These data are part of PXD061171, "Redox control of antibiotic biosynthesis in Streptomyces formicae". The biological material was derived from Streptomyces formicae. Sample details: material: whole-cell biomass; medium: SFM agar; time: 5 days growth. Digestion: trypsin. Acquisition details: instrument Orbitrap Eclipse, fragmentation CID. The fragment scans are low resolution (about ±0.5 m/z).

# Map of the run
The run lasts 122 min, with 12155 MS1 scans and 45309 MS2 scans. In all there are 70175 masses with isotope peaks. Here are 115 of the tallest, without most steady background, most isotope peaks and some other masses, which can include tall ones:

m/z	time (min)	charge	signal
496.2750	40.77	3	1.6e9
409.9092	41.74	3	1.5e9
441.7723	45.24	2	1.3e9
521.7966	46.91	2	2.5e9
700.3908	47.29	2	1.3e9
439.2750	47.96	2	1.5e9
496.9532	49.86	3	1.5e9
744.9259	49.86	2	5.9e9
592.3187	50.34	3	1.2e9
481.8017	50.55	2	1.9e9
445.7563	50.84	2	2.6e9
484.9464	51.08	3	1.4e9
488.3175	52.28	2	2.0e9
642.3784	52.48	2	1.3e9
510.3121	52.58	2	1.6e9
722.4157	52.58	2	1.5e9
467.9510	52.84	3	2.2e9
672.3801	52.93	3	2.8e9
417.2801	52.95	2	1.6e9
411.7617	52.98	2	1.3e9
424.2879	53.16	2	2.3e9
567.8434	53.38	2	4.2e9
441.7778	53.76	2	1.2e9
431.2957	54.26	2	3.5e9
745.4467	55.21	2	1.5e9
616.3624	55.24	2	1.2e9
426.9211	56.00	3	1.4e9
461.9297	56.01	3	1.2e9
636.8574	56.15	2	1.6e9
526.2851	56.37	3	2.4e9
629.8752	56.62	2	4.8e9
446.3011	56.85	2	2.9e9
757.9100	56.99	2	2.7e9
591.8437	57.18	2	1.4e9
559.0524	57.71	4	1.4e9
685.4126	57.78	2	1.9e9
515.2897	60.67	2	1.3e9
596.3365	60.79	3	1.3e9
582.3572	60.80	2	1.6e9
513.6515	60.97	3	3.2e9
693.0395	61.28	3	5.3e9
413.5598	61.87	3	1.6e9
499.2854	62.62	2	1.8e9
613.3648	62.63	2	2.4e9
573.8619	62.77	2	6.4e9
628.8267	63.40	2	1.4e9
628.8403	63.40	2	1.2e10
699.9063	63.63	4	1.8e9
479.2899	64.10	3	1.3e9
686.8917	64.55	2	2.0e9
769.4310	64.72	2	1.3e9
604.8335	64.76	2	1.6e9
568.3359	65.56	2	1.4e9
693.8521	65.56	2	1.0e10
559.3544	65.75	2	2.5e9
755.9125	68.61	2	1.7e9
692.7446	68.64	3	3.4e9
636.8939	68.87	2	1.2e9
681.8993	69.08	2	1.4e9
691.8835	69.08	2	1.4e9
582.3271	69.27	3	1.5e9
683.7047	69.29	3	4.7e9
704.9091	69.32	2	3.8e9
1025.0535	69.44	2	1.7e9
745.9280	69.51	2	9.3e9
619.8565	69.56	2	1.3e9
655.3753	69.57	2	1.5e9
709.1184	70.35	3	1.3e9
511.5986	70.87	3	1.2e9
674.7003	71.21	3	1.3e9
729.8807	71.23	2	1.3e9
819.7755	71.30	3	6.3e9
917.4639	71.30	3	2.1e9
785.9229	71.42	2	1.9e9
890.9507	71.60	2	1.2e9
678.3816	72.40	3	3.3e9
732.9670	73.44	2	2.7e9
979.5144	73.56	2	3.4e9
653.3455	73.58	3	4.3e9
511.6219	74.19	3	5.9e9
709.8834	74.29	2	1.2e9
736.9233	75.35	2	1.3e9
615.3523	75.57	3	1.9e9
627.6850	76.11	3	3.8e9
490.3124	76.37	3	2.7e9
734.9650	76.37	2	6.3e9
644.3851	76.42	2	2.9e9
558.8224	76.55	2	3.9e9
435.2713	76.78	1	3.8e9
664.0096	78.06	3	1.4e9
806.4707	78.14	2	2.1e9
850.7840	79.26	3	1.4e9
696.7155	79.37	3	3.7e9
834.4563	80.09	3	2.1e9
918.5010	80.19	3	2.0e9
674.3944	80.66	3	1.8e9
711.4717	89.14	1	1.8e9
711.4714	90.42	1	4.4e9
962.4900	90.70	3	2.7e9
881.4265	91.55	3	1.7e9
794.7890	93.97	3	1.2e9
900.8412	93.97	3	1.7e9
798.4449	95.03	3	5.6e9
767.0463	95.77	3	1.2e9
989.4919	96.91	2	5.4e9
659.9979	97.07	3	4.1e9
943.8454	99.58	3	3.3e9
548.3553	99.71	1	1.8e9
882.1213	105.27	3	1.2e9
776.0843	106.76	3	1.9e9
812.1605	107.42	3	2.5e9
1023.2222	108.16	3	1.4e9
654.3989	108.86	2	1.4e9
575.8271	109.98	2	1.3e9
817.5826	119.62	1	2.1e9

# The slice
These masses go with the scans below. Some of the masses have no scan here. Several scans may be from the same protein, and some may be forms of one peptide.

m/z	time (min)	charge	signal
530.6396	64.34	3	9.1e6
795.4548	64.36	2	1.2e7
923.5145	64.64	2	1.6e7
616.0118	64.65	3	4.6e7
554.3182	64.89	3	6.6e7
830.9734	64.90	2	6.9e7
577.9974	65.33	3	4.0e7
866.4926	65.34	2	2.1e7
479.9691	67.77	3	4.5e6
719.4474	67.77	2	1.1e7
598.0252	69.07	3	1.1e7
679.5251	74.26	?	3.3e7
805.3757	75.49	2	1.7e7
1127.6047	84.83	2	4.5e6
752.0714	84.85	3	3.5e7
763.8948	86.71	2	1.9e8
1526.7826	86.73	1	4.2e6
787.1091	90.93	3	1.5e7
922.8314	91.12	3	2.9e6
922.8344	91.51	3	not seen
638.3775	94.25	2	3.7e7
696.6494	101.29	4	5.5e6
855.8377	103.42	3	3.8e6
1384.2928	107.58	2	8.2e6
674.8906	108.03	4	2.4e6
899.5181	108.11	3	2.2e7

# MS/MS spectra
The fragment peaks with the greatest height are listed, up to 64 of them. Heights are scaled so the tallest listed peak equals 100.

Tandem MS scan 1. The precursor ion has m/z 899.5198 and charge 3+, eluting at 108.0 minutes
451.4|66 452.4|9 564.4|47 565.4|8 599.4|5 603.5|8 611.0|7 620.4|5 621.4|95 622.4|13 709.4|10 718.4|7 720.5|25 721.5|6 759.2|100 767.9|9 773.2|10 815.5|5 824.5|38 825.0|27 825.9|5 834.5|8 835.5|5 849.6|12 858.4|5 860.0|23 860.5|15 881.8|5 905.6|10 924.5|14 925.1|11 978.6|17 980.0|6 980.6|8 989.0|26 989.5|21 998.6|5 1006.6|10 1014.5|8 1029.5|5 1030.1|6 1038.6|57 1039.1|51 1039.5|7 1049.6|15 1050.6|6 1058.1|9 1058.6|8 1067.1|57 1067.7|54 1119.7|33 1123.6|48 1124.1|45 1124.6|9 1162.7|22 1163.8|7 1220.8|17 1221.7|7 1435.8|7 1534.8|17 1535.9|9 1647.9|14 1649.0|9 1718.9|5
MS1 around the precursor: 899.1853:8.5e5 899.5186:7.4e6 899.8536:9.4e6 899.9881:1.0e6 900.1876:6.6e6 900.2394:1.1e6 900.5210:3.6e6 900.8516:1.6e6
Shortlist:
#1 (tmtpro)-MLGDIATLTGGTVIAEEVGLK(tmtpro)	almost certain
Source protein: Chaperonin GroEL (groEL, A0A291QDT9)
Ion assignments: 451.4 y1+, 452.4 y1+ 13C, 564.4 y2+, 565.4 y2+ 13C, 603.5 y3-H2O+, 611.0 b9++, 621.4 y3+, 622.4 y3+ 13C, 709.4 b12-H2O++, 718.4 b12++, 720.5 y4+, 759.2 b13-H2O++, 767.9 b13++, 815.5 b14-H2O++, 824.5 b14++, 834.5 b5+, 835.5 b5+ 13C, 849.6 y5+, 860.0 b15++, 905.6 b6+, 924.5 b16++, 978.6 y6+, 989.0 b17++ or y17++, 1006.6 b7+, 1029.5 b18-H2O++, 1038.6 b18++, 1049.6 y7+, 1050.6 y7+ 13C, 1058.1 b19-H2O++, 1067.1 b19++, 1119.7 b8+, 1123.6 b20++, 1162.7 y8+, 1163.8 y8+ 13C, 1220.8 b9+, 1221.7 b9+ 13C, 1435.8 b12+, 1534.8 b13+, 1535.9 b13+ 13C, 1647.9 b14+, 1649.0 b14+ 13C, 1718.9 b15+

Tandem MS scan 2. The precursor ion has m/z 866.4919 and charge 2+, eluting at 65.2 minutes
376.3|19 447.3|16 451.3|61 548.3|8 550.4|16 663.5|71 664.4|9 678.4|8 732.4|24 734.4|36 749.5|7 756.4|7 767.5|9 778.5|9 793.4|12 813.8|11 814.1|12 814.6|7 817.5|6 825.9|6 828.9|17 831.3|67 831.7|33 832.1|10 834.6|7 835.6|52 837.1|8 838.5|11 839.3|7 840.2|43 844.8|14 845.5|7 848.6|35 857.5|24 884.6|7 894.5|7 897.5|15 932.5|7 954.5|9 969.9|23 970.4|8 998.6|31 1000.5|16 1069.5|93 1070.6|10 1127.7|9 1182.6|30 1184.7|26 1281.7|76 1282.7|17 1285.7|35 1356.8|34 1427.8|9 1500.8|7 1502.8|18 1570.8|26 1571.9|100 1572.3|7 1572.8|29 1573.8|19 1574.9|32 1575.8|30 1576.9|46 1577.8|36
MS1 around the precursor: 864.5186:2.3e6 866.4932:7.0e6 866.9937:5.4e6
Shortlist:
#1 (tmtpro)-AATGEYGDLVK(tmtpro)	almost certain
Source protein: Chaperonin GroEL (groEL, A0A291QDT9)
Ion assignments: 376.3 b1+, 447.3 b2+, 451.3 y1+, 548.3 b3+, 550.4 y2+, 663.5 y3+, 664.4 y3+ 13C, 734.4 b5+, 778.5 y4+, 817.5 y5-H2O+, 835.6 y5+, 857.5 p-H2O++, 897.5 b6+, 954.5 b7+, 998.6 y6+, 1069.5 b8+, 1070.6 b8+ 13C, 1127.7 y7+, 1182.6 b9+, 1184.7 y8+, 1281.7 b10+, 1282.7 b10+ 13C, 1285.7 y9+, 1356.8 y10+

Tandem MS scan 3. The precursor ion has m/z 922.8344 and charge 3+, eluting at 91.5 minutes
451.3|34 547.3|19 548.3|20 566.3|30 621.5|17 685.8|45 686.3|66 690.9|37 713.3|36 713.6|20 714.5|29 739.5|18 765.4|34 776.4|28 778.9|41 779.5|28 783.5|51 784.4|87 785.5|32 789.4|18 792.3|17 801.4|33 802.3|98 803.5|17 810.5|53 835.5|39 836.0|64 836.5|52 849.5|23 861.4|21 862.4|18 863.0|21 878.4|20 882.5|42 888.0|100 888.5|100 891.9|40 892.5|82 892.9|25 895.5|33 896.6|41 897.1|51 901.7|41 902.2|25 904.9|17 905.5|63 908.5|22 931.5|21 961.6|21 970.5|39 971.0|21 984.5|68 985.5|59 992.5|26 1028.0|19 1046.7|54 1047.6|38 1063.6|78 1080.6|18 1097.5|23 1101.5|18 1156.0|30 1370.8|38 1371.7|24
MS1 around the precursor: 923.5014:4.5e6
Shortlist:
#1 (tmtpro)-VAGLSAQDPQVGELIAEAM(ox)DK(tmtpro)	almost certain
Source protein: Chaperonin GroEL (groEL, A0A291QDT9)
Ion assignments: 451.3 y1+, 548.3 y2-H2O+, 566.3 y2+, 686.3 b11++, 713.3 y3+, 739.5 y11-H2O++, 778.9 b13++, 784.4 y4+, 785.5 y4+ 13C, 836.0 b14++, 861.4 y13++, 892.5 b15++, 931.5 b7+, 984.5 y6+, 992.5 b17++, 1028.0 b18++, 1046.7 b8+, 1047.6 b8+ 13C, 1080.6 y7-NH3+, 1097.5 y7+, 1101.5 b19++, 1370.8 b11+, 1371.7 b11+ 13C

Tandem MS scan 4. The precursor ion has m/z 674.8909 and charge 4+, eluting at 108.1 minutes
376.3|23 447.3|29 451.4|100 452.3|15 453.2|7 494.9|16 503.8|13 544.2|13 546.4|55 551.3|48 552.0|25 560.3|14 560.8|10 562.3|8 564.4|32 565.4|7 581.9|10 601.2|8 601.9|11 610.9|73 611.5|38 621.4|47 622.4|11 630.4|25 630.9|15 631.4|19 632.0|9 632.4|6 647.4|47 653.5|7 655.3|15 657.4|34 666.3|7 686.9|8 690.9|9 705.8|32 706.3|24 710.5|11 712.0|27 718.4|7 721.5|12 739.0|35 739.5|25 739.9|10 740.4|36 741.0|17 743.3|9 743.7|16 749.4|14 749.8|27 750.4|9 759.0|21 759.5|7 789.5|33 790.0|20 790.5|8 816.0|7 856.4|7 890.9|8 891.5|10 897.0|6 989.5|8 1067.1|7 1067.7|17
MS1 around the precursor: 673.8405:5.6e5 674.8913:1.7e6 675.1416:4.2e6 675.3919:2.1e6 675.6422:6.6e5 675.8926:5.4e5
The same neutral mass as scan 1, at another charge and at about the same time. Recurring here: that scan's b12++, b19++, y1+, y2+ and y3+.
Shortlist:
#1 (tmtpro)-MLGDIATLTGGTVIAEEVGLK(tmtpro)	highly likely
Source protein: Chaperonin GroEL (groEL, A0A291QDT9)
Ion assignments: 451.4 y1+, 452.3 y1+ 13C, 546.4 y2-H2O+, 564.4 y2+, 565.4 y2+ 13C, 581.9 y8++, 621.4 y3+, 622.4 y3+ 13C, 630.4 b10-H2O++, 710.5 y11++, 718.4 b12++, 721.5 b4+, 739.0 y12++, 759.0 b13-H2O++, 789.5 y13++, 1067.1 b19++

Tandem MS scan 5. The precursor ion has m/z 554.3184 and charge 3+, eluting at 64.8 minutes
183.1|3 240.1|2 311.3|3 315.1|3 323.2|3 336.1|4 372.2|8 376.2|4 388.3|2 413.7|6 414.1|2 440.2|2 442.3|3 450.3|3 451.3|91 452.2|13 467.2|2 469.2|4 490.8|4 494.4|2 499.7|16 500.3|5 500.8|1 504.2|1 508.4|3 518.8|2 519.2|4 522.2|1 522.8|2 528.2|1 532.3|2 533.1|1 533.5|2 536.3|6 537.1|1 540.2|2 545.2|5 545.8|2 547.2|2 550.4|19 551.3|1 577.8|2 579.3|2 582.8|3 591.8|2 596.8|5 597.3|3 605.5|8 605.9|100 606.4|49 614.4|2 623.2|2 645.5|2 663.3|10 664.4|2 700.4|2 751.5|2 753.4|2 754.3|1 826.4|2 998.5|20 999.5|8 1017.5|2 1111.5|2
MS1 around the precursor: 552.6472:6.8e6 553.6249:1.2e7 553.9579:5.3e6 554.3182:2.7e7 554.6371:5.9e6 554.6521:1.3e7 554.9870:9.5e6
Relative to scan 2, this peptide measures about 71.04 Da lighter. Shared peaks include scan 2's b1+, y1+ and y2+. Moved by the same mass: scan 2's b5+ to 663.3 (b4+ here), b6+ to 826.4 (b5+ here), b9+ to 1111.5 (b8+ here).
Shortlist:
#1 (tmtpro)-ATGEYGDLVK(tmtpro)	almost certain
Source protein: Chaperonin GroEL (groEL, A0A291QDT9)
Ion assignments: 376.2 b1+, 413.7 b5++, 442.3 b6++, 451.3 y1+, 452.2 y1+ 13C, 499.7 y6++ or b7++, 532.3 y2-H2O+, 550.4 y2+, 551.3 y2+ 13C, 596.8 b9-H2O++, 605.9 b9++, 663.3 b4+, 664.4 b4+ 13C, 826.4 b5+, 998.5 b7+ or y6+, 1111.5 b8+

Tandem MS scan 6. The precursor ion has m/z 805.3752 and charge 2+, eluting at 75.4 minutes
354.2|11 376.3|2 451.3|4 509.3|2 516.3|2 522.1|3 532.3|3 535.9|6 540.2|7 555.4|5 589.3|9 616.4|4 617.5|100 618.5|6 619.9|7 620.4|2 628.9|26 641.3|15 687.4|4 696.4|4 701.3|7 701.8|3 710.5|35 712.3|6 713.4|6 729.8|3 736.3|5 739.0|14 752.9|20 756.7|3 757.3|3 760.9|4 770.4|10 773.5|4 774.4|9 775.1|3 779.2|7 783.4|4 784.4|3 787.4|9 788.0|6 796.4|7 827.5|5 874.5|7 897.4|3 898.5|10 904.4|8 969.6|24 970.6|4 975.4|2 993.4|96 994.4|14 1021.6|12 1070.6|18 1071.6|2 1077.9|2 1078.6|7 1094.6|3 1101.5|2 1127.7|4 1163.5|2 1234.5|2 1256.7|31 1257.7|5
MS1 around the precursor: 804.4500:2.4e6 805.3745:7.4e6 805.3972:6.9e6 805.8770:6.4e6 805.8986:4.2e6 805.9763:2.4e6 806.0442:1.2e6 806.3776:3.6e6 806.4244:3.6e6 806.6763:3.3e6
Shortlist:
#1 (tmtpro)-GFGFNAATGEYGD	almost certain
Source protein: Chaperonin GroEL (groEL, A0A291QDT9)
Ion assignments: 354.2 y3+, 509.3 b2+, 540.2 y5+, 641.3 y6+, 712.3 y7+, 713.4 b4+, 783.4 y8+, 796.4 p-H2O++, 827.5 b5+, 897.4 y9+, 898.5 b6+, 969.6 b7+, 970.6 b7+ 13C, 1070.6 b8+, 1071.6 b8+ 13C, 1101.5 y11+, 1127.7 b9+, 1256.7 b10+, 1257.7 b10+ 13C

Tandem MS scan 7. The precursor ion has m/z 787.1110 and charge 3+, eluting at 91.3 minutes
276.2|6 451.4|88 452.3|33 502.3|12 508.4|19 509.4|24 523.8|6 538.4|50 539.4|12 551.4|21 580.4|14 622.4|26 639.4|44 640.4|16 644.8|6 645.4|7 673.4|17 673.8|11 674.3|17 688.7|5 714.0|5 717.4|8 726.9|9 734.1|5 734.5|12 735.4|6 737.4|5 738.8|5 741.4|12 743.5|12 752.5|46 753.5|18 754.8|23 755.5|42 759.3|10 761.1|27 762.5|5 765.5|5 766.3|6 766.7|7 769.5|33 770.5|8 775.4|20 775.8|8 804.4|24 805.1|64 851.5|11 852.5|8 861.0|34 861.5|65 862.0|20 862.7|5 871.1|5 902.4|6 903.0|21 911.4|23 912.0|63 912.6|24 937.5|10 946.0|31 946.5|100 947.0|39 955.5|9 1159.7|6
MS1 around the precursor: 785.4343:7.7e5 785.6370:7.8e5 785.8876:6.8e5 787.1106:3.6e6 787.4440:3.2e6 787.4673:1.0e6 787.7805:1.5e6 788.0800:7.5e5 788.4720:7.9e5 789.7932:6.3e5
Shortlist:
#1 (tmtpro)-WIAENAGLEGYVITSK(tmtpro)	highly likely
Source protein: Chaperonin GroEL (groEL, A0A291QDT9)
Ion assignments: 451.4 y1+, 452.3 y1+ 13C, 523.8 b7++, 538.4 y2+, 539.4 y2+ 13C, 580.4 b8++, 622.4 y3-NH3+, 639.4 y3+, 640.4 y3+ 13C, 644.8 b9++, 673.4 b10++, 734.5 y4-H2O+, 735.4 y4-H2O+ 13C, 752.5 y4+, 753.5 y4+ 13C, 754.8 b11++, 804.4 b4+ or b12++, 851.5 y5+, 861.0 b13++, 902.4 b14-H2O++, 912.0 b14++, 946.0 b15-H2O++, 955.5 b15++, 1159.7 b8+

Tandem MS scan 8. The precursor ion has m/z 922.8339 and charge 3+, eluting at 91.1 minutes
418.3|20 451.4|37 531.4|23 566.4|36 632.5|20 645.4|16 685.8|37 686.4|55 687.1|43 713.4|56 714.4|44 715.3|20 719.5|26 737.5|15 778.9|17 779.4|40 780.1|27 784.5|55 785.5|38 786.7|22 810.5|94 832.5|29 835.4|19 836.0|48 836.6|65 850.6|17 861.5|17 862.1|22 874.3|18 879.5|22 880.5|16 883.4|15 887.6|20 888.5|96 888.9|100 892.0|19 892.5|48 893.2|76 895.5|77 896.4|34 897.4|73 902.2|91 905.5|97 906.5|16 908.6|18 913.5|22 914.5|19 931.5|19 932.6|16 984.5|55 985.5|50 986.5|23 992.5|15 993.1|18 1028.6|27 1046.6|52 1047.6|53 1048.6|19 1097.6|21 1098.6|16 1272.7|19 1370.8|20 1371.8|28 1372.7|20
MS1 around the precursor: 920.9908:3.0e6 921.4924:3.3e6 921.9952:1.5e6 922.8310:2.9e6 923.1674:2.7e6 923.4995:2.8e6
Same precursor as scan 3 and at about the same time. The peaks in common include scan 3's b15++, b17++, y1+, y2+, y3+, y4+, y6+ and y7+.
Shortlist:
#1 (tmtpro)-VAGLSAQDPQVGELIAEAM(ox)DK(tmtpro)	almost certain
Source protein: Chaperonin GroEL (groEL, A0A291QDT9)
Ion assignments: 451.4 y1+, 566.4 y2+, 645.4 b4+, 685.8 b11++, 713.4 y3+, 779.4 b13++, 784.5 y4+, 836.0 b14++, 892.5 b15++, 913.5 y5+, 931.5 b7+, 984.5 y6+, 992.5 b17++, 1028.6 b8-H2O+, 1046.6 b8+, 1097.6 y7+, 1098.6 y7+ 13C, 1370.8 b11+

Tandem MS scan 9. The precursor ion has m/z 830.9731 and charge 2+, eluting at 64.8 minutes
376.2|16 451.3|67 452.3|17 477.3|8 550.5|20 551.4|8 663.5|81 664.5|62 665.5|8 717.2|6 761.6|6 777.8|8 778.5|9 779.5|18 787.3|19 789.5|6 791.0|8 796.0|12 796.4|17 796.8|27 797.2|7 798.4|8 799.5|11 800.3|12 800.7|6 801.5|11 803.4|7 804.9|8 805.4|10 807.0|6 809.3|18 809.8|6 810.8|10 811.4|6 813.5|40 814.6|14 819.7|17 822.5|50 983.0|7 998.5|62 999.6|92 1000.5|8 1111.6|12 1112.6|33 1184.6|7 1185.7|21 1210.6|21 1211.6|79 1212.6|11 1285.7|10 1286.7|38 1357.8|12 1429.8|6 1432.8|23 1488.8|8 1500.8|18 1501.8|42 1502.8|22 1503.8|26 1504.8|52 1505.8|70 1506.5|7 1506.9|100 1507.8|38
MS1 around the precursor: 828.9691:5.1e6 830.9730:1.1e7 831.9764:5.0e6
The same neutral mass as scan 5, at another charge and at about the same time. Recurring here: scan 5's b1+, b8+, y1+ and y2+.
Shortlist:
#1 (tmtpro)-ATGEYGDLVK(tmtpro)	almost certain
Source protein: Chaperonin GroEL (groEL, A0A291QDT9)
Ion assignments: 376.2 b1+, 451.3 y1+, 452.3 y1+ 13C, 477.3 b2+, 550.5 y2+, 551.4 y2+ 13C, 663.5 y3+ or b4+, 761.6 y4-NH3+, 778.5 y4+, 798.4 a5+, 998.5 y6+ or b7+, 1111.6 b8+, 1184.6 y8+, 1210.6 b9+, 1285.7 y9+

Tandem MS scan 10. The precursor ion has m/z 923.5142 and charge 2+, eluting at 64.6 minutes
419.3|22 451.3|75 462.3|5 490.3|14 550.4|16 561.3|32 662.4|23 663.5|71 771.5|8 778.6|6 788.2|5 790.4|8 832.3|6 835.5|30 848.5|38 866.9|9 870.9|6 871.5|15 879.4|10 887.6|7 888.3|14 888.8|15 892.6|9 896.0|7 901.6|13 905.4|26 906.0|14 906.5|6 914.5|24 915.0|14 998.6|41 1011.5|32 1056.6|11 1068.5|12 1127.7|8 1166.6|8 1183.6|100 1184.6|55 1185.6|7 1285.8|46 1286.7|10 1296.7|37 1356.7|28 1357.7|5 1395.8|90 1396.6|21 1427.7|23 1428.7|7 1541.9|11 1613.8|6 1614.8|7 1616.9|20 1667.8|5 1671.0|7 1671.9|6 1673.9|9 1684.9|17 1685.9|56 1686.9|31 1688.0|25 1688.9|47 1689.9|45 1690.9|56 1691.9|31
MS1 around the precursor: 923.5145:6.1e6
Relative to scan 2, this peptide measures about 114.04 Da heavier. Shared peaks include that scan's y3+, y4+, y5+, y6+, y7+, y8+, y9+ and y10+. Moved by the same mass: that scan's b1+ to 490.3 (b2+ here), b2+ to 561.3 (b3+ here), b3+ to 662.4 (b4+ here), b5+ to 848.5 (b6+ here), b6+ to 1011.5 (b7+ here).
Shortlist:
#1 (tmtpro)-NAATGEYGDLVK(tmtpro)	almost certain
Source protein: Chaperonin GroEL (groEL, A0A291QDT9)
Ion assignments: 419.3 b1+, 451.3 y1+, 462.3 a2+, 490.3 b2+, 550.4 y2+, 561.3 b3+, 662.4 b4+, 663.5 y3+, 778.6 y4+, 835.5 y5+, 848.5 b6+, 914.5 p-H2O++, 998.6 y6+, 1011.5 b7+, 1068.5 b8+, 1127.7 y7+, 1183.6 b9+, 1184.6 y8+, 1185.6 y8+ 13C, 1285.8 y9+, 1286.7 y9+ 13C, 1296.7 b10+, 1356.7 y10+, 1357.7 y10+ 13C, 1395.8 b11+, 1396.6 b11+ 13C, 1427.7 y11+, 1428.7 y11+ 13C

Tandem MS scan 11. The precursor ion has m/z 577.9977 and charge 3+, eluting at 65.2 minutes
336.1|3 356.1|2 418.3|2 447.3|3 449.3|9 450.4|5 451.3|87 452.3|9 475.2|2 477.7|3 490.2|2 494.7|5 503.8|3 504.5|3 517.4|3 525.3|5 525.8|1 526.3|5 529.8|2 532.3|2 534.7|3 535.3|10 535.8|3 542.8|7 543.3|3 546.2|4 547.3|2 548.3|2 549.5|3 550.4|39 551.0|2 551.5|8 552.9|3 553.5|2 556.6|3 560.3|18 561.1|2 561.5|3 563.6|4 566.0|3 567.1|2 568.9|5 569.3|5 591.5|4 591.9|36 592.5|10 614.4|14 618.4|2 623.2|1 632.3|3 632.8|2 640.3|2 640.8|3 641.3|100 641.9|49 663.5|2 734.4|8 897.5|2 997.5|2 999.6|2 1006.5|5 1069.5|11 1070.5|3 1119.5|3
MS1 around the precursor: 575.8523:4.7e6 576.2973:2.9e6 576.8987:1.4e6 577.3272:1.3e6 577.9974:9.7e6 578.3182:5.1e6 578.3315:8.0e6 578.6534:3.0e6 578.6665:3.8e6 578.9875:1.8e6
Same neutral mass as scan 2, in a different charge state and at about the same time. The peaks in common include scan 2's b2+, b3+, b5+, b6+, b8+, y1+ and y2+.
Shortlist:
#1 (tmtpro)-AATGEYGDLVK(tmtpro)	almost certain
Source protein: Chaperonin GroEL (groEL, A0A291QDT9)
Ion assignments: 447.3 b2+, 449.3 b6++, 451.3 y1+, 452.3 y1+ 13C, 477.7 b7++, 535.3 b8++, 548.3 b3+, 550.4 y2+, 591.9 b9++, 641.3 b10++, 734.4 b5+, 897.5 b6+, 1069.5 b8+, 1070.5 b8+ 13C

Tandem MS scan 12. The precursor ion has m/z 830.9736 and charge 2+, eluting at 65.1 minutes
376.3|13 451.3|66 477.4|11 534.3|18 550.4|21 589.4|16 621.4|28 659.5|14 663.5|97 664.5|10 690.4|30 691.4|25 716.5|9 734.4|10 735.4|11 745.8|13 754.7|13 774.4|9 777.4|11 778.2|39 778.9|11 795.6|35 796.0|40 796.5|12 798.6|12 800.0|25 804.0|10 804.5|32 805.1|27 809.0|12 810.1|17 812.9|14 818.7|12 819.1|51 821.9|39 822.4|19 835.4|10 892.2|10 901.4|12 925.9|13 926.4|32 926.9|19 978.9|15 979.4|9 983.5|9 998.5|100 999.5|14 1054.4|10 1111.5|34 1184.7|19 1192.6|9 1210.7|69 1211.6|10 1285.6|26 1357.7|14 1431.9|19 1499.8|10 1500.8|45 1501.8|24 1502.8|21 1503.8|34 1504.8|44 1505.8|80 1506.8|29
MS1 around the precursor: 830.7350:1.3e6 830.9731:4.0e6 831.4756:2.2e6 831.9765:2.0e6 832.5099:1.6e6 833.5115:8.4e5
Same neutral mass as scan 5, in a different charge state and at about the same time. Shared peaks include that scan's b1+, b8+, y1+ and y2+.
Shortlist:
#1 (tmtpro)-ATGEYGDLVK(tmtpro)	almost certain
Source protein: Chaperonin GroEL (groEL, A0A291QDT9)
Ion assignments: 376.3 b1+, 451.3 y1+, 477.4 b2+, 534.3 b3+, 550.4 y2+, 663.5 y3+, 664.5 y3+ 13C, 821.9 p-H2O++, 835.4 y5+, 998.5 y6+ or b7+, 1111.5 b8+, 1184.7 y8+, 1192.6 b9-H2O+, 1210.7 b9+, 1211.6 b9+ 13C, 1285.6 y9+

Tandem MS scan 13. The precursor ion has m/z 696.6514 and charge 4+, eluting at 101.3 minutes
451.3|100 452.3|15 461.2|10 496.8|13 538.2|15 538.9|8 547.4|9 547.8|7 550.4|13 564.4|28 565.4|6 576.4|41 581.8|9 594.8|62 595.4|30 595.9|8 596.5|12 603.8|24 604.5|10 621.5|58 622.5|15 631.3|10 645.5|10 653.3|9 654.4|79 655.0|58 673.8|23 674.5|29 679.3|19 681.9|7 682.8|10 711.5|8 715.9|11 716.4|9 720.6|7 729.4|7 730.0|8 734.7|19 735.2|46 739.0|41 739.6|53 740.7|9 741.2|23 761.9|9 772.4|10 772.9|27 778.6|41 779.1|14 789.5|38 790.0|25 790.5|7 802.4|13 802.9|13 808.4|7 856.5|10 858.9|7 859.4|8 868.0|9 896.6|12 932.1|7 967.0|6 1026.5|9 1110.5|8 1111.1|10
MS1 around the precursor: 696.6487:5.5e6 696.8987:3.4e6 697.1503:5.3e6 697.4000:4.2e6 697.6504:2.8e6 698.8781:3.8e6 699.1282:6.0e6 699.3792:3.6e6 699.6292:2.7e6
Compared with scan 1, the neutral mass is about 87.04 Da heavier. The peaks in common include that scan's y1+, y2+, y3+ and y4+. Moved by the same mass, divided by the ion's charge: that scan's b12++ to 761.9 (b13++ here), b14++ to 868.0 (b15++ here), b19++ to 1110.5 (b20++ here).
Shortlist:
#1 (tmtpro)-AM(ox)LGDIATLTGGTVIAEEVGLK(tmtpro)	almost certain
Source protein: Chaperonin GroEL (groEL, A0A291QDT9)
Ion assignments: 451.3 y1+, 452.3 y1+ 13C, 547.4 y2-NH3+ or b8++, 564.4 y2+, 565.4 y2+ 13C, 621.5 y3+, 622.5 y3+ 13C, 681.9 y10++, 682.8 b11++, 711.5 b12++, 720.6 y4+, 730.0 y12-H2O++, 739.0 y12++, 761.9 b13++, 789.5 y13++, 808.4 b5+, 858.9 b15-H2O++, 868.0 b15++, 896.6 y15++, 932.1 y16++, 1110.5 b20++

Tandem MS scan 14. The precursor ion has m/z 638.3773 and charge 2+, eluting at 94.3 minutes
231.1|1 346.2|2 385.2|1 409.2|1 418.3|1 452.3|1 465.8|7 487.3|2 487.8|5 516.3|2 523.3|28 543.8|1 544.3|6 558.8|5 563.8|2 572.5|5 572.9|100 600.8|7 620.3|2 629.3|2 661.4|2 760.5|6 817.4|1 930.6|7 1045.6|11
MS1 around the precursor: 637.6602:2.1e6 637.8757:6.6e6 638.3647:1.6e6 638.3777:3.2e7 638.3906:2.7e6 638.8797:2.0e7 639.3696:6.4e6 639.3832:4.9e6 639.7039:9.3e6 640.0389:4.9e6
Shortlist:
#1 (tmtpro)-IDQVGLDVL	highly likely
Source protein: Chaperonin GroEL (groEL, A0A291QDT9)
Ion assignments: 231.1 y2+, 346.2 y3+, 516.3 y5+, 629.3 p-H2O++, 661.4 b3+, 760.5 b4+, 817.4 b5+, 930.6 b6+, 1045.6 b7+

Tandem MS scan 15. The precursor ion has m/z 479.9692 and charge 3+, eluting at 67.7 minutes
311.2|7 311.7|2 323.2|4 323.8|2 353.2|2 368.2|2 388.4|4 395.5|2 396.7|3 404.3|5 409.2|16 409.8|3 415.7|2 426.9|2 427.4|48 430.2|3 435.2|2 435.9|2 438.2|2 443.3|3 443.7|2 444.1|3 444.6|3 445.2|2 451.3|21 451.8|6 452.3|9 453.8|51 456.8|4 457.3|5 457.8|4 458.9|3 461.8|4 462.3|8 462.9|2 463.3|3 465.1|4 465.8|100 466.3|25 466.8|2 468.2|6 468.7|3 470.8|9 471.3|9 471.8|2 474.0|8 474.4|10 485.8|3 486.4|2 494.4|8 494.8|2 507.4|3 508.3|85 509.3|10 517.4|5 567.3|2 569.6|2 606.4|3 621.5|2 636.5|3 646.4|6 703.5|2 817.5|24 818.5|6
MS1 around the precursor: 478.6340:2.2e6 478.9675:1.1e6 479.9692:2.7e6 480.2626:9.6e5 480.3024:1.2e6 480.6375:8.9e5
Shortlist:
#1 (tmtpro)-VLEGNLGK(tmtpro)	almost certain
Source protein: Chaperonin GroEL (groEL, A0A291QDT9)
Ion assignments: 404.3 b1+, 409.2 b5++, 451.3 y1+, 465.8 b6++, 474.0 p-H2O+++, 494.4 b7++, 508.3 y2+, 509.3 y2+ 13C, 517.4 b2+, 621.5 y3+, 646.4 b3+, 703.5 b4+, 817.5 b5+, 818.5 b5+ 13C

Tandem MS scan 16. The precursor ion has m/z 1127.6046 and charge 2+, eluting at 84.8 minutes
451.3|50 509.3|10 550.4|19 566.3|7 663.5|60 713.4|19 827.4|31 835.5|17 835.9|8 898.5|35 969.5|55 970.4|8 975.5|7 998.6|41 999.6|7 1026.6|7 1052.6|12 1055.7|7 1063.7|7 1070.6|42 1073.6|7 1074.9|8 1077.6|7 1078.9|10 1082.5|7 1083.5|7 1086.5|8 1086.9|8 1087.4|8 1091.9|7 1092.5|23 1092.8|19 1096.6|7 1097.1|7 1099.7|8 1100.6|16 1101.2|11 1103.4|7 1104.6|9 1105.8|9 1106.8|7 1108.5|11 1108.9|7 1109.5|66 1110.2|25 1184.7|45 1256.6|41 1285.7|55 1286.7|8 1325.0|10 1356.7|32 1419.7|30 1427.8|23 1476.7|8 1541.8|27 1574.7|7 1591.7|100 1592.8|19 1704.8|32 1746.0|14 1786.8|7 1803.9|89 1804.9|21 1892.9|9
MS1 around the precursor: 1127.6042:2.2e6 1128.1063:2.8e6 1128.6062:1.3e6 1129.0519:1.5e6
Relative to scan 10, this peptide measures about 408.18 Da heavier. Shared peaks include that scan's y2+, y3+, y5+, y6+, y8+, y9+, y10+ and y11+. Moved by the same mass: that scan's b1+ to 827.4 (b5+ here), b2+ to 898.5 (b6+ here), b3+ to 969.5 (b7+ here), b4+ to 1070.6 (b8+ here), b6+ to 1256.6 (b10+ here).
Shortlist:
#1 (tmtpro)-GFGFNAATGEYGDLVK(tmtpro)	almost certain
Source protein: Chaperonin GroEL (groEL, A0A291QDT9)
Ion assignments: 451.3 y1+, 509.3 b2+, 550.4 y2+, 566.3 b3+, 663.5 y3+, 713.4 b4+, 827.4 b5+, 835.5 y5+, 835.9 y13-H2O++, 898.5 b6+, 969.5 b7+, 970.4 b7+ 13C, 998.6 y6+, 999.6 y6+ 13C, 1052.6 b8-H2O+, 1070.6 b8+, 1099.7 a9+, 1109.5 b9-H2O+, 1184.7 y8+, 1256.6 b10+, 1285.7 y9+, 1286.7 y9+ 13C, 1356.7 y10+, 1419.7 b11+, 1427.8 y11+, 1476.7 b12+, 1541.8 y12+, 1574.7 b13-NH3+, 1591.7 b13+, 1592.8 b13+ 13C, 1704.8 b14+, 1746.0 y14+, 1786.8 b15-NH3+, 1803.9 b15+, 1804.9 b15+ 13C, 1892.9 y15+

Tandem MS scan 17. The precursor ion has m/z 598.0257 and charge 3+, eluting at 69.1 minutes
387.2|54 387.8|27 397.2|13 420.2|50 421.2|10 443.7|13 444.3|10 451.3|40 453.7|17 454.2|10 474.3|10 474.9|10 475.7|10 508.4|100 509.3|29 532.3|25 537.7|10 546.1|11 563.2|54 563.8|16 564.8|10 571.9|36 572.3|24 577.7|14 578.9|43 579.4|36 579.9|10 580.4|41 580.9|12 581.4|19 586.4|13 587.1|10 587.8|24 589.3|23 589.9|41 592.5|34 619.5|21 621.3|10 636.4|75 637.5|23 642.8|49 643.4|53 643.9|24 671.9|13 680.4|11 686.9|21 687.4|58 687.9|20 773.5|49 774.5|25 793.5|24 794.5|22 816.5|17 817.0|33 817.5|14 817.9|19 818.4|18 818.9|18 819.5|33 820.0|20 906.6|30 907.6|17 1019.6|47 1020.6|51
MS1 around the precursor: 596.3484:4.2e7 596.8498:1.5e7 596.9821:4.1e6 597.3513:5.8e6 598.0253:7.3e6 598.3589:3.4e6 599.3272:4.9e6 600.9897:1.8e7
Shortlist:
#1 (tmtpro)-DPYILIHQGK(tmtpro)	almost certain
Source protein: Chaperonin GroEL (groEL, A0A291QDT9)
Ion assignments: 387.2 y4++, 420.2 b1+, 421.2 b1+ 13C, 443.7 y5++, 451.3 y1+, 453.7 b5++, 508.4 y2+, 509.3 y2+ 13C, 578.9 b7++, 636.4 y3+, 637.5 y3+ 13C, 642.8 b8++, 680.4 b3+, 687.4 y9++, 773.5 y4+, 774.5 y4+ 13C, 793.5 b4+, 906.6 b5+, 907.6 b5+ 13C, 1019.6 b6+

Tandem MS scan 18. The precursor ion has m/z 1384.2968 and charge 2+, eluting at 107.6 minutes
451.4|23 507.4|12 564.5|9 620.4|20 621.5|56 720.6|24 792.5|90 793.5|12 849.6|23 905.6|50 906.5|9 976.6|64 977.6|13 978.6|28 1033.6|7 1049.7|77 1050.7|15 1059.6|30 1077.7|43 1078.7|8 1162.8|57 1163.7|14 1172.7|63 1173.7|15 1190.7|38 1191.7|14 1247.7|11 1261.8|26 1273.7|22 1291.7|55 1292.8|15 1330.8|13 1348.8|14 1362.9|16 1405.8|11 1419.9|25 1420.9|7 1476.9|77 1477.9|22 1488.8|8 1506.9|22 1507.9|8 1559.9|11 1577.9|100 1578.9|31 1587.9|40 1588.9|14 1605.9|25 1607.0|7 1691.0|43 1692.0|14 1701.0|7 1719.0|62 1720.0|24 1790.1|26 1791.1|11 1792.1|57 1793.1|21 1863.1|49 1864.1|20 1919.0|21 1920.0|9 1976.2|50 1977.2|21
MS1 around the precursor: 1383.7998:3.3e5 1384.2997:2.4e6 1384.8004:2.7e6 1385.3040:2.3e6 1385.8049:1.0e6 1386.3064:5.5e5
Relative to scan 13, the neutral mass is about 16.00 Da lighter. Recurring here: scan 13's y1+, y2+, y3+ and y4+. Shifted by that mass: that scan's b5+ to 792.5.
Shortlist:
#1 (tmtpro)-AMLGDIATLTGGTVIAEEVGLK(tmtpro)	almost certain
Source protein: Chaperonin GroEL (groEL, A0A291QDT9)
Ion assignments: 451.4 y1+, 507.4 b2+, 564.5 y2+, 620.4 b3+, 621.5 y3+, 720.6 y4+, 792.5 b5+, 793.5 b5+ 13C, 849.6 y5+, 905.6 b6+, 906.5 b6+ 13C, 976.6 b7+, 977.6 b7+ 13C, 978.6 y6+, 1049.7 y7+, 1050.7 y7+ 13C, 1059.6 b8-H2O+, 1077.7 b8+, 1078.7 b8+ 13C, 1162.8 y8+, 1163.7 y8+ 13C, 1172.7 b9-H2O+, 1173.7 b9-H2O+ 13C, 1190.7 b9+, 1191.7 b9+ 13C, 1261.8 y9+, 1273.7 b10-H2O+, 1291.7 b10+, 1292.8 b10+ 13C, 1330.8 b11-H2O+, 1348.8 b11+, 1362.9 y10+, 1405.8 b12+, 1419.9 y11+, 1420.9 y11+ 13C, 1476.9 y12+, 1477.9 y12+ 13C, 1488.8 b13-H2O+, 1506.9 b13+, 1507.9 b13+ 13C, 1559.9 y13-H2O+, 1577.9 y13+, 1578.9 y13+ 13C, 1587.9 b14-H2O+, 1588.9 b14-H2O+ 13C, 1605.9 b14+, 1607.0 b14+ 13C, 1691.0 y14+, 1692.0 y14+ 13C, 1701.0 b15-H2O+, 1719.0 b15+, 1720.0 b15+ 13C, 1790.1 b16+, 1791.1 b16+ 13C, 1792.1 y15+, 1793.1 y15+ 13C, 1863.1 y16+, 1864.1 y16+ 13C, 1919.0 b17+, 1920.0 b17+ 13C, 1976.2 y17+, 1977.2 y17+ 13C

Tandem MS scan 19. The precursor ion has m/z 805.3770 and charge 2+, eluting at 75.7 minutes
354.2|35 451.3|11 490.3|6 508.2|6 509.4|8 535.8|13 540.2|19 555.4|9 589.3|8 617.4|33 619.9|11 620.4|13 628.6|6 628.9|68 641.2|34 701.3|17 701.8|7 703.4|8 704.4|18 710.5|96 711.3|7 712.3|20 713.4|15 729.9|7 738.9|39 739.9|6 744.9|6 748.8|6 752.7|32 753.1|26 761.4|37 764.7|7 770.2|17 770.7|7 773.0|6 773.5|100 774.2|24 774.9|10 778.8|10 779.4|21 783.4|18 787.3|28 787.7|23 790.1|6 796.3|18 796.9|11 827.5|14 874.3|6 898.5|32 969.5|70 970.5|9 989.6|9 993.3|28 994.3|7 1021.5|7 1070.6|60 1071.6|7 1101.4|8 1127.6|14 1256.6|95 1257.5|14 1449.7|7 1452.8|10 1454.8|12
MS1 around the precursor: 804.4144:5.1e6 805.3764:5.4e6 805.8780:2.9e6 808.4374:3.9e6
The same precursor as scan 6 and at about the same time. The peaks in common include that scan's b9+, b10+, y3+, y5+, y6+, y7+, y8+ and y11+.
Shortlist:
#1 (tmtpro)-GFGFNAATGEYGD	almost certain
Source protein: Chaperonin GroEL (groEL, A0A291QDT9)
Ion assignments: 354.2 y3+, 509.4 b2+, 540.2 y5+, 641.2 y6+, 712.3 y7+, 783.4 y8+, 796.3 p-H2O++, 827.5 b5+, 898.5 b6+, 969.5 b7+, 970.5 b7+ 13C, 1070.6 b8+, 1071.6 b8+ 13C, 1101.4 y11+, 1127.6 b9+, 1256.6 b10+, 1257.5 b10+ 13C

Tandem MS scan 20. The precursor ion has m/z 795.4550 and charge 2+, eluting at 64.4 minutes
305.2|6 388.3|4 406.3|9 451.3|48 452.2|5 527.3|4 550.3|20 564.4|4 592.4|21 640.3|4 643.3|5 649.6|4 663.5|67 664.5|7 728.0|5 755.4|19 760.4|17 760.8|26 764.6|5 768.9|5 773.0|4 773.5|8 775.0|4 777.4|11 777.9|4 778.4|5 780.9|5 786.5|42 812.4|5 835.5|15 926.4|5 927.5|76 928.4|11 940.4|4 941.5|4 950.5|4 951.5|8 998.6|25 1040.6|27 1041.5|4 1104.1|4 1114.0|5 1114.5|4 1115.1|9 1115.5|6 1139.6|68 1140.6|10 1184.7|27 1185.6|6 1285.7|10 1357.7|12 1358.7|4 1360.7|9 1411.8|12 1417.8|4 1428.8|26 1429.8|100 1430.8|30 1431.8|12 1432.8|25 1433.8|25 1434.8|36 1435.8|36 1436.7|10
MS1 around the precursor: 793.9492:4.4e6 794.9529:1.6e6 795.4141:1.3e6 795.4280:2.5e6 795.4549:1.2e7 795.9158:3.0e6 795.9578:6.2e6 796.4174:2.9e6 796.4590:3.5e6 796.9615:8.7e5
Relative to scan 9, this peptide measures about 71.04 Da lighter. The peaks in common include scan 9's y1+, y2+ and y8+. Shifted by that mass: scan 9's b2+ to 406.3 (b1+ here), b8+ to 1040.6 (b7+ here), b9+ to 1139.6 (b8+ here).
Shortlist:
#1 (tmtpro)-TGEYGDLVK(tmtpro)	almost certain
Source protein: Chaperonin GroEL (groEL, A0A291QDT9)
Ion assignments: 406.3 b1+, 451.3 y1+, 452.2 y1+ 13C, 550.3 y2+, 564.4 a3+, 592.4 b3+, 663.5 y3+, 664.5 y3+ 13C, 755.4 b4+, 786.5 p-H2O++, 812.4 b5+, 835.5 y5+, 927.5 b6+, 928.4 b6+ 13C, 998.6 y6+, 1040.6 b7+, 1041.5 b7+ 13C, 1139.6 b8+, 1140.6 b8+ 13C, 1184.7 y8+, 1185.6 y8+ 13C

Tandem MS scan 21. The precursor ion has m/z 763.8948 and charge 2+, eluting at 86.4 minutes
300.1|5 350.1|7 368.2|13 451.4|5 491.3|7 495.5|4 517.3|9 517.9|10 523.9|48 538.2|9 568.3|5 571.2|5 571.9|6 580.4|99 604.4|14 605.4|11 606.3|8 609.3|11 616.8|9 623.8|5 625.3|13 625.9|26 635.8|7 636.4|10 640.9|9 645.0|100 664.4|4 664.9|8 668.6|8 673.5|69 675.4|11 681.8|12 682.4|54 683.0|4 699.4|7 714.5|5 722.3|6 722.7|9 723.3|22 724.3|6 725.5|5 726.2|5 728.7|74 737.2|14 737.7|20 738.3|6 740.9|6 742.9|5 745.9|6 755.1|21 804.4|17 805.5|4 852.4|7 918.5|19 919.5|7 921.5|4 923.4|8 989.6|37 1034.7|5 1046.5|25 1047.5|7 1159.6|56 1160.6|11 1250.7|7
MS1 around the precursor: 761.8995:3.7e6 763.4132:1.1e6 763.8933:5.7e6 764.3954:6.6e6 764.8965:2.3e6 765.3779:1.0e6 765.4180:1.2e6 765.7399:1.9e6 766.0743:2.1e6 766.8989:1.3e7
Shortlist:
#1 (tmtpro)-WIAENAGLEGY	almost certain
Source protein: Chaperonin GroEL (groEL, A0A291QDT9)
Ion assignments: 350.1 y3-H2O+, 368.2 y3+, 491.3 b1+, 538.2 y5+, 604.4 b2+, 609.3 y6+, 675.4 b3+, 723.3 y7+, 724.3 y7+ 13C, 755.1 p-H2O++, 804.4 b4+, 805.5 b4+ 13C, 852.4 y8+, 918.5 b5+, 919.5 b5+ 13C, 923.4 y9+, 989.6 b6+, 1046.5 b7+, 1047.5 b7+ 13C, 1159.6 b8+, 1160.6 b8+ 13C

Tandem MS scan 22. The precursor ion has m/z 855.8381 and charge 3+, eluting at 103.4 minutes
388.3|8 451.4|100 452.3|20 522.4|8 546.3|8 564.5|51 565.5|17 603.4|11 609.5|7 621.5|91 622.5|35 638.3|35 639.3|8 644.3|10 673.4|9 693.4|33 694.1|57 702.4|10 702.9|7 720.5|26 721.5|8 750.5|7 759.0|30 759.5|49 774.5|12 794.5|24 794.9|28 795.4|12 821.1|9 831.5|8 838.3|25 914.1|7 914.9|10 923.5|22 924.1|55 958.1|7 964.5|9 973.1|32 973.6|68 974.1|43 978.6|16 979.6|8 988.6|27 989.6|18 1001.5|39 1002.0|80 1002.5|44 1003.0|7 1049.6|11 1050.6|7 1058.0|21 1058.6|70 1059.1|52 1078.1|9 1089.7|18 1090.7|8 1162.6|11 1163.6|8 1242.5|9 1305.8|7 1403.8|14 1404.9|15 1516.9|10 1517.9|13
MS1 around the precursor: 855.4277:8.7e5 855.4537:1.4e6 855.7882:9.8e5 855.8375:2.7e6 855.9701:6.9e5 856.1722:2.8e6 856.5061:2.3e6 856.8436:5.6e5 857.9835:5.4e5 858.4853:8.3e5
Compared with scan 4, the neutral mass is about 131.04 Da lighter. Recurring here: that scan's y1+, y2+ and y3+.
Shortlist:
#1 (tmtpro)-LGDIATLTGGTVIAEEVGLK(tmtpro)	almost certain
Source protein: Chaperonin GroEL (groEL, A0A291QDT9)
Ion assignments: 451.4 y1+, 452.3 y1+ 13C, 546.3 y2-H2O+, 564.5 y2+, 565.5 y2+ 13C, 603.4 y3-H2O+, 621.5 y3+, 622.5 y3+ 13C, 693.4 b12-H2O++, 702.4 b12++ or y4-H2O+, 720.5 y4+, 721.5 y4+ 13C, 759.0 b13++, 774.5 b5+, 794.9 b14++, 831.5 y5-H2O+, 973.1 b17++, 978.6 y6+, 988.6 b7+ or y17++, 1002.0 b18++, 1049.6 y7+, 1050.6 y7+ 13C, 1058.6 b19++, 1089.7 b8+, 1090.7 b8+ 13C, 1162.6 y8+, 1163.6 y8+ 13C, 1403.8 b12+, 1404.9 b12+ 13C, 1516.9 b13+

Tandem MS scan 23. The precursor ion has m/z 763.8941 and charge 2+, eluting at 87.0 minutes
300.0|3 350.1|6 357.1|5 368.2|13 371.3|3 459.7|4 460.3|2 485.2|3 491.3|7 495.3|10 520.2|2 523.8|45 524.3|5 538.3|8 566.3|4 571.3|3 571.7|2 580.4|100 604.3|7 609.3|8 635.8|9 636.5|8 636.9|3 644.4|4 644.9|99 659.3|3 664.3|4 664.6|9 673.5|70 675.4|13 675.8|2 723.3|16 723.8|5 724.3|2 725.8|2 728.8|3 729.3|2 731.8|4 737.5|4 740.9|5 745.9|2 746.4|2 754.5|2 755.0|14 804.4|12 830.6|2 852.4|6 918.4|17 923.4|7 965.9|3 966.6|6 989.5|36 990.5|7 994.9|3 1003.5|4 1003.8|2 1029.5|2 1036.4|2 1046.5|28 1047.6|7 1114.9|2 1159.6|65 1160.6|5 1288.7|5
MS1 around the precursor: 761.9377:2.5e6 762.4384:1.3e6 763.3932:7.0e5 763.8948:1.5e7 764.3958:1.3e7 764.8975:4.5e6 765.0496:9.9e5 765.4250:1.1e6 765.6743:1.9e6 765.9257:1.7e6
Same precursor as scan 21. The peaks in common include scan 21's b7+, b8+, y3+, y5+, y6+, y7+, y8+ and y9+.
Shortlist:
#1 (tmtpro)-WIAENAGLEGY	almost certain
Source protein: Chaperonin GroEL (groEL, A0A291QDT9)
Ion assignments: 350.1 y3-H2O+, 368.2 y3+, 491.3 b1+, 520.2 y5-H2O+, 538.3 y5+, 604.3 b2+, 609.3 y6+, 675.4 b3+, 723.3 y7+, 755.0 p-H2O++, 804.4 b4+, 852.4 y8+, 918.4 b5+, 923.4 y9+, 989.5 b6+, 990.5 b6+ 13C, 1029.5 b7-NH3+, 1036.4 y10+, 1046.5 b7+, 1047.6 b7+ 13C, 1159.6 b8+, 1160.6 b8+ 13C, 1288.7 b9+

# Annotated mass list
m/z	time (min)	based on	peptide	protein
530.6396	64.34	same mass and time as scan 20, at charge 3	(tmtpro)-TGEYGDLVK(tmtpro)	groEL
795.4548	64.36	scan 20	(tmtpro)-TGEYGDLVK(tmtpro)	groEL
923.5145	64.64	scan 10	(tmtpro)-NAATGEYGDLVK(tmtpro)	groEL
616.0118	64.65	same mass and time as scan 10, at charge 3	(tmtpro)-NAATGEYGDLVK(tmtpro)	groEL
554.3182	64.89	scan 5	(tmtpro)-ATGEYGDLVK(tmtpro)	groEL
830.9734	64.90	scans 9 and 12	(tmtpro)-ATGEYGDLVK(tmtpro)	groEL
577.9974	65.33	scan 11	(tmtpro)-AATGEYGDLVK(tmtpro)	groEL
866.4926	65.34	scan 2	(tmtpro)-AATGEYGDLVK(tmtpro)	groEL
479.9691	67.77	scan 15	(tmtpro)-VLEGNLGK(tmtpro)	groEL
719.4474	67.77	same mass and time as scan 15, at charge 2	(tmtpro)-VLEGNLGK(tmtpro)	groEL
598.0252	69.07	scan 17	(tmtpro)-DPYILIHQGK(tmtpro)	groEL
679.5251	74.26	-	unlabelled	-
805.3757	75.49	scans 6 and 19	(tmtpro)-GFGFNAATGEYGD	groEL
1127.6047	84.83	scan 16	(tmtpro)-GFGFNAATGEYGDLVK(tmtpro)	groEL
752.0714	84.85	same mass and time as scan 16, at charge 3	(tmtpro)-GFGFNAATGEYGDLVK(tmtpro)	groEL
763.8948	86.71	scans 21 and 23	(tmtpro)-WIAENAGLEGY	groEL
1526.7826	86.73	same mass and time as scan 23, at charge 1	(tmtpro)-WIAENAGLEGY	groEL
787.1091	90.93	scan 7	(tmtpro)-WIAENAGLEGYVITSK(tmtpro)	groEL
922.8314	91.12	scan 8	(tmtpro)-VAGLSAQDPQVGELIAEAM(ox)DK(tmtpro)	groEL
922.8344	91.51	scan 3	(tmtpro)-VAGLSAQDPQVGELIAEAM(ox)DK(tmtpro)	groEL
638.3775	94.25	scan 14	(tmtpro)-IDQVGLDVL	groEL
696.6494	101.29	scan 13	(tmtpro)-AM(ox)LGDIATLTGGTVIAEEVGLK(tmtpro)	groEL
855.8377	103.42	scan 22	(tmtpro)-LGDIATLTGGTVIAEEVGLK(tmtpro)	groEL
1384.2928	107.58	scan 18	(tmtpro)-AMLGDIATLTGGTVIAEEVGLK(tmtpro)	groEL
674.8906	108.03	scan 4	(tmtpro)-MLGDIATLTGGTVIAEEVGLK(tmtpro)	groEL
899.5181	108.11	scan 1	(tmtpro)-MLGDIATLTGGTVIAEEVGLK(tmtpro)	groEL

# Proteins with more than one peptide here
- Scans 1, 2, 3, 4, 5, 6, 7, 8, 9, 10, 11, 12, 13, 14, 15, 16, 17, 18, 19, 20, 21, 22 and 23: 15 peptides of Chaperonin GroEL (groEL, A0A291QDT9). These scans cover residues 146-166, 215-224, 287-317, 425-432, 453-468 and 475-490 of its 542 residues.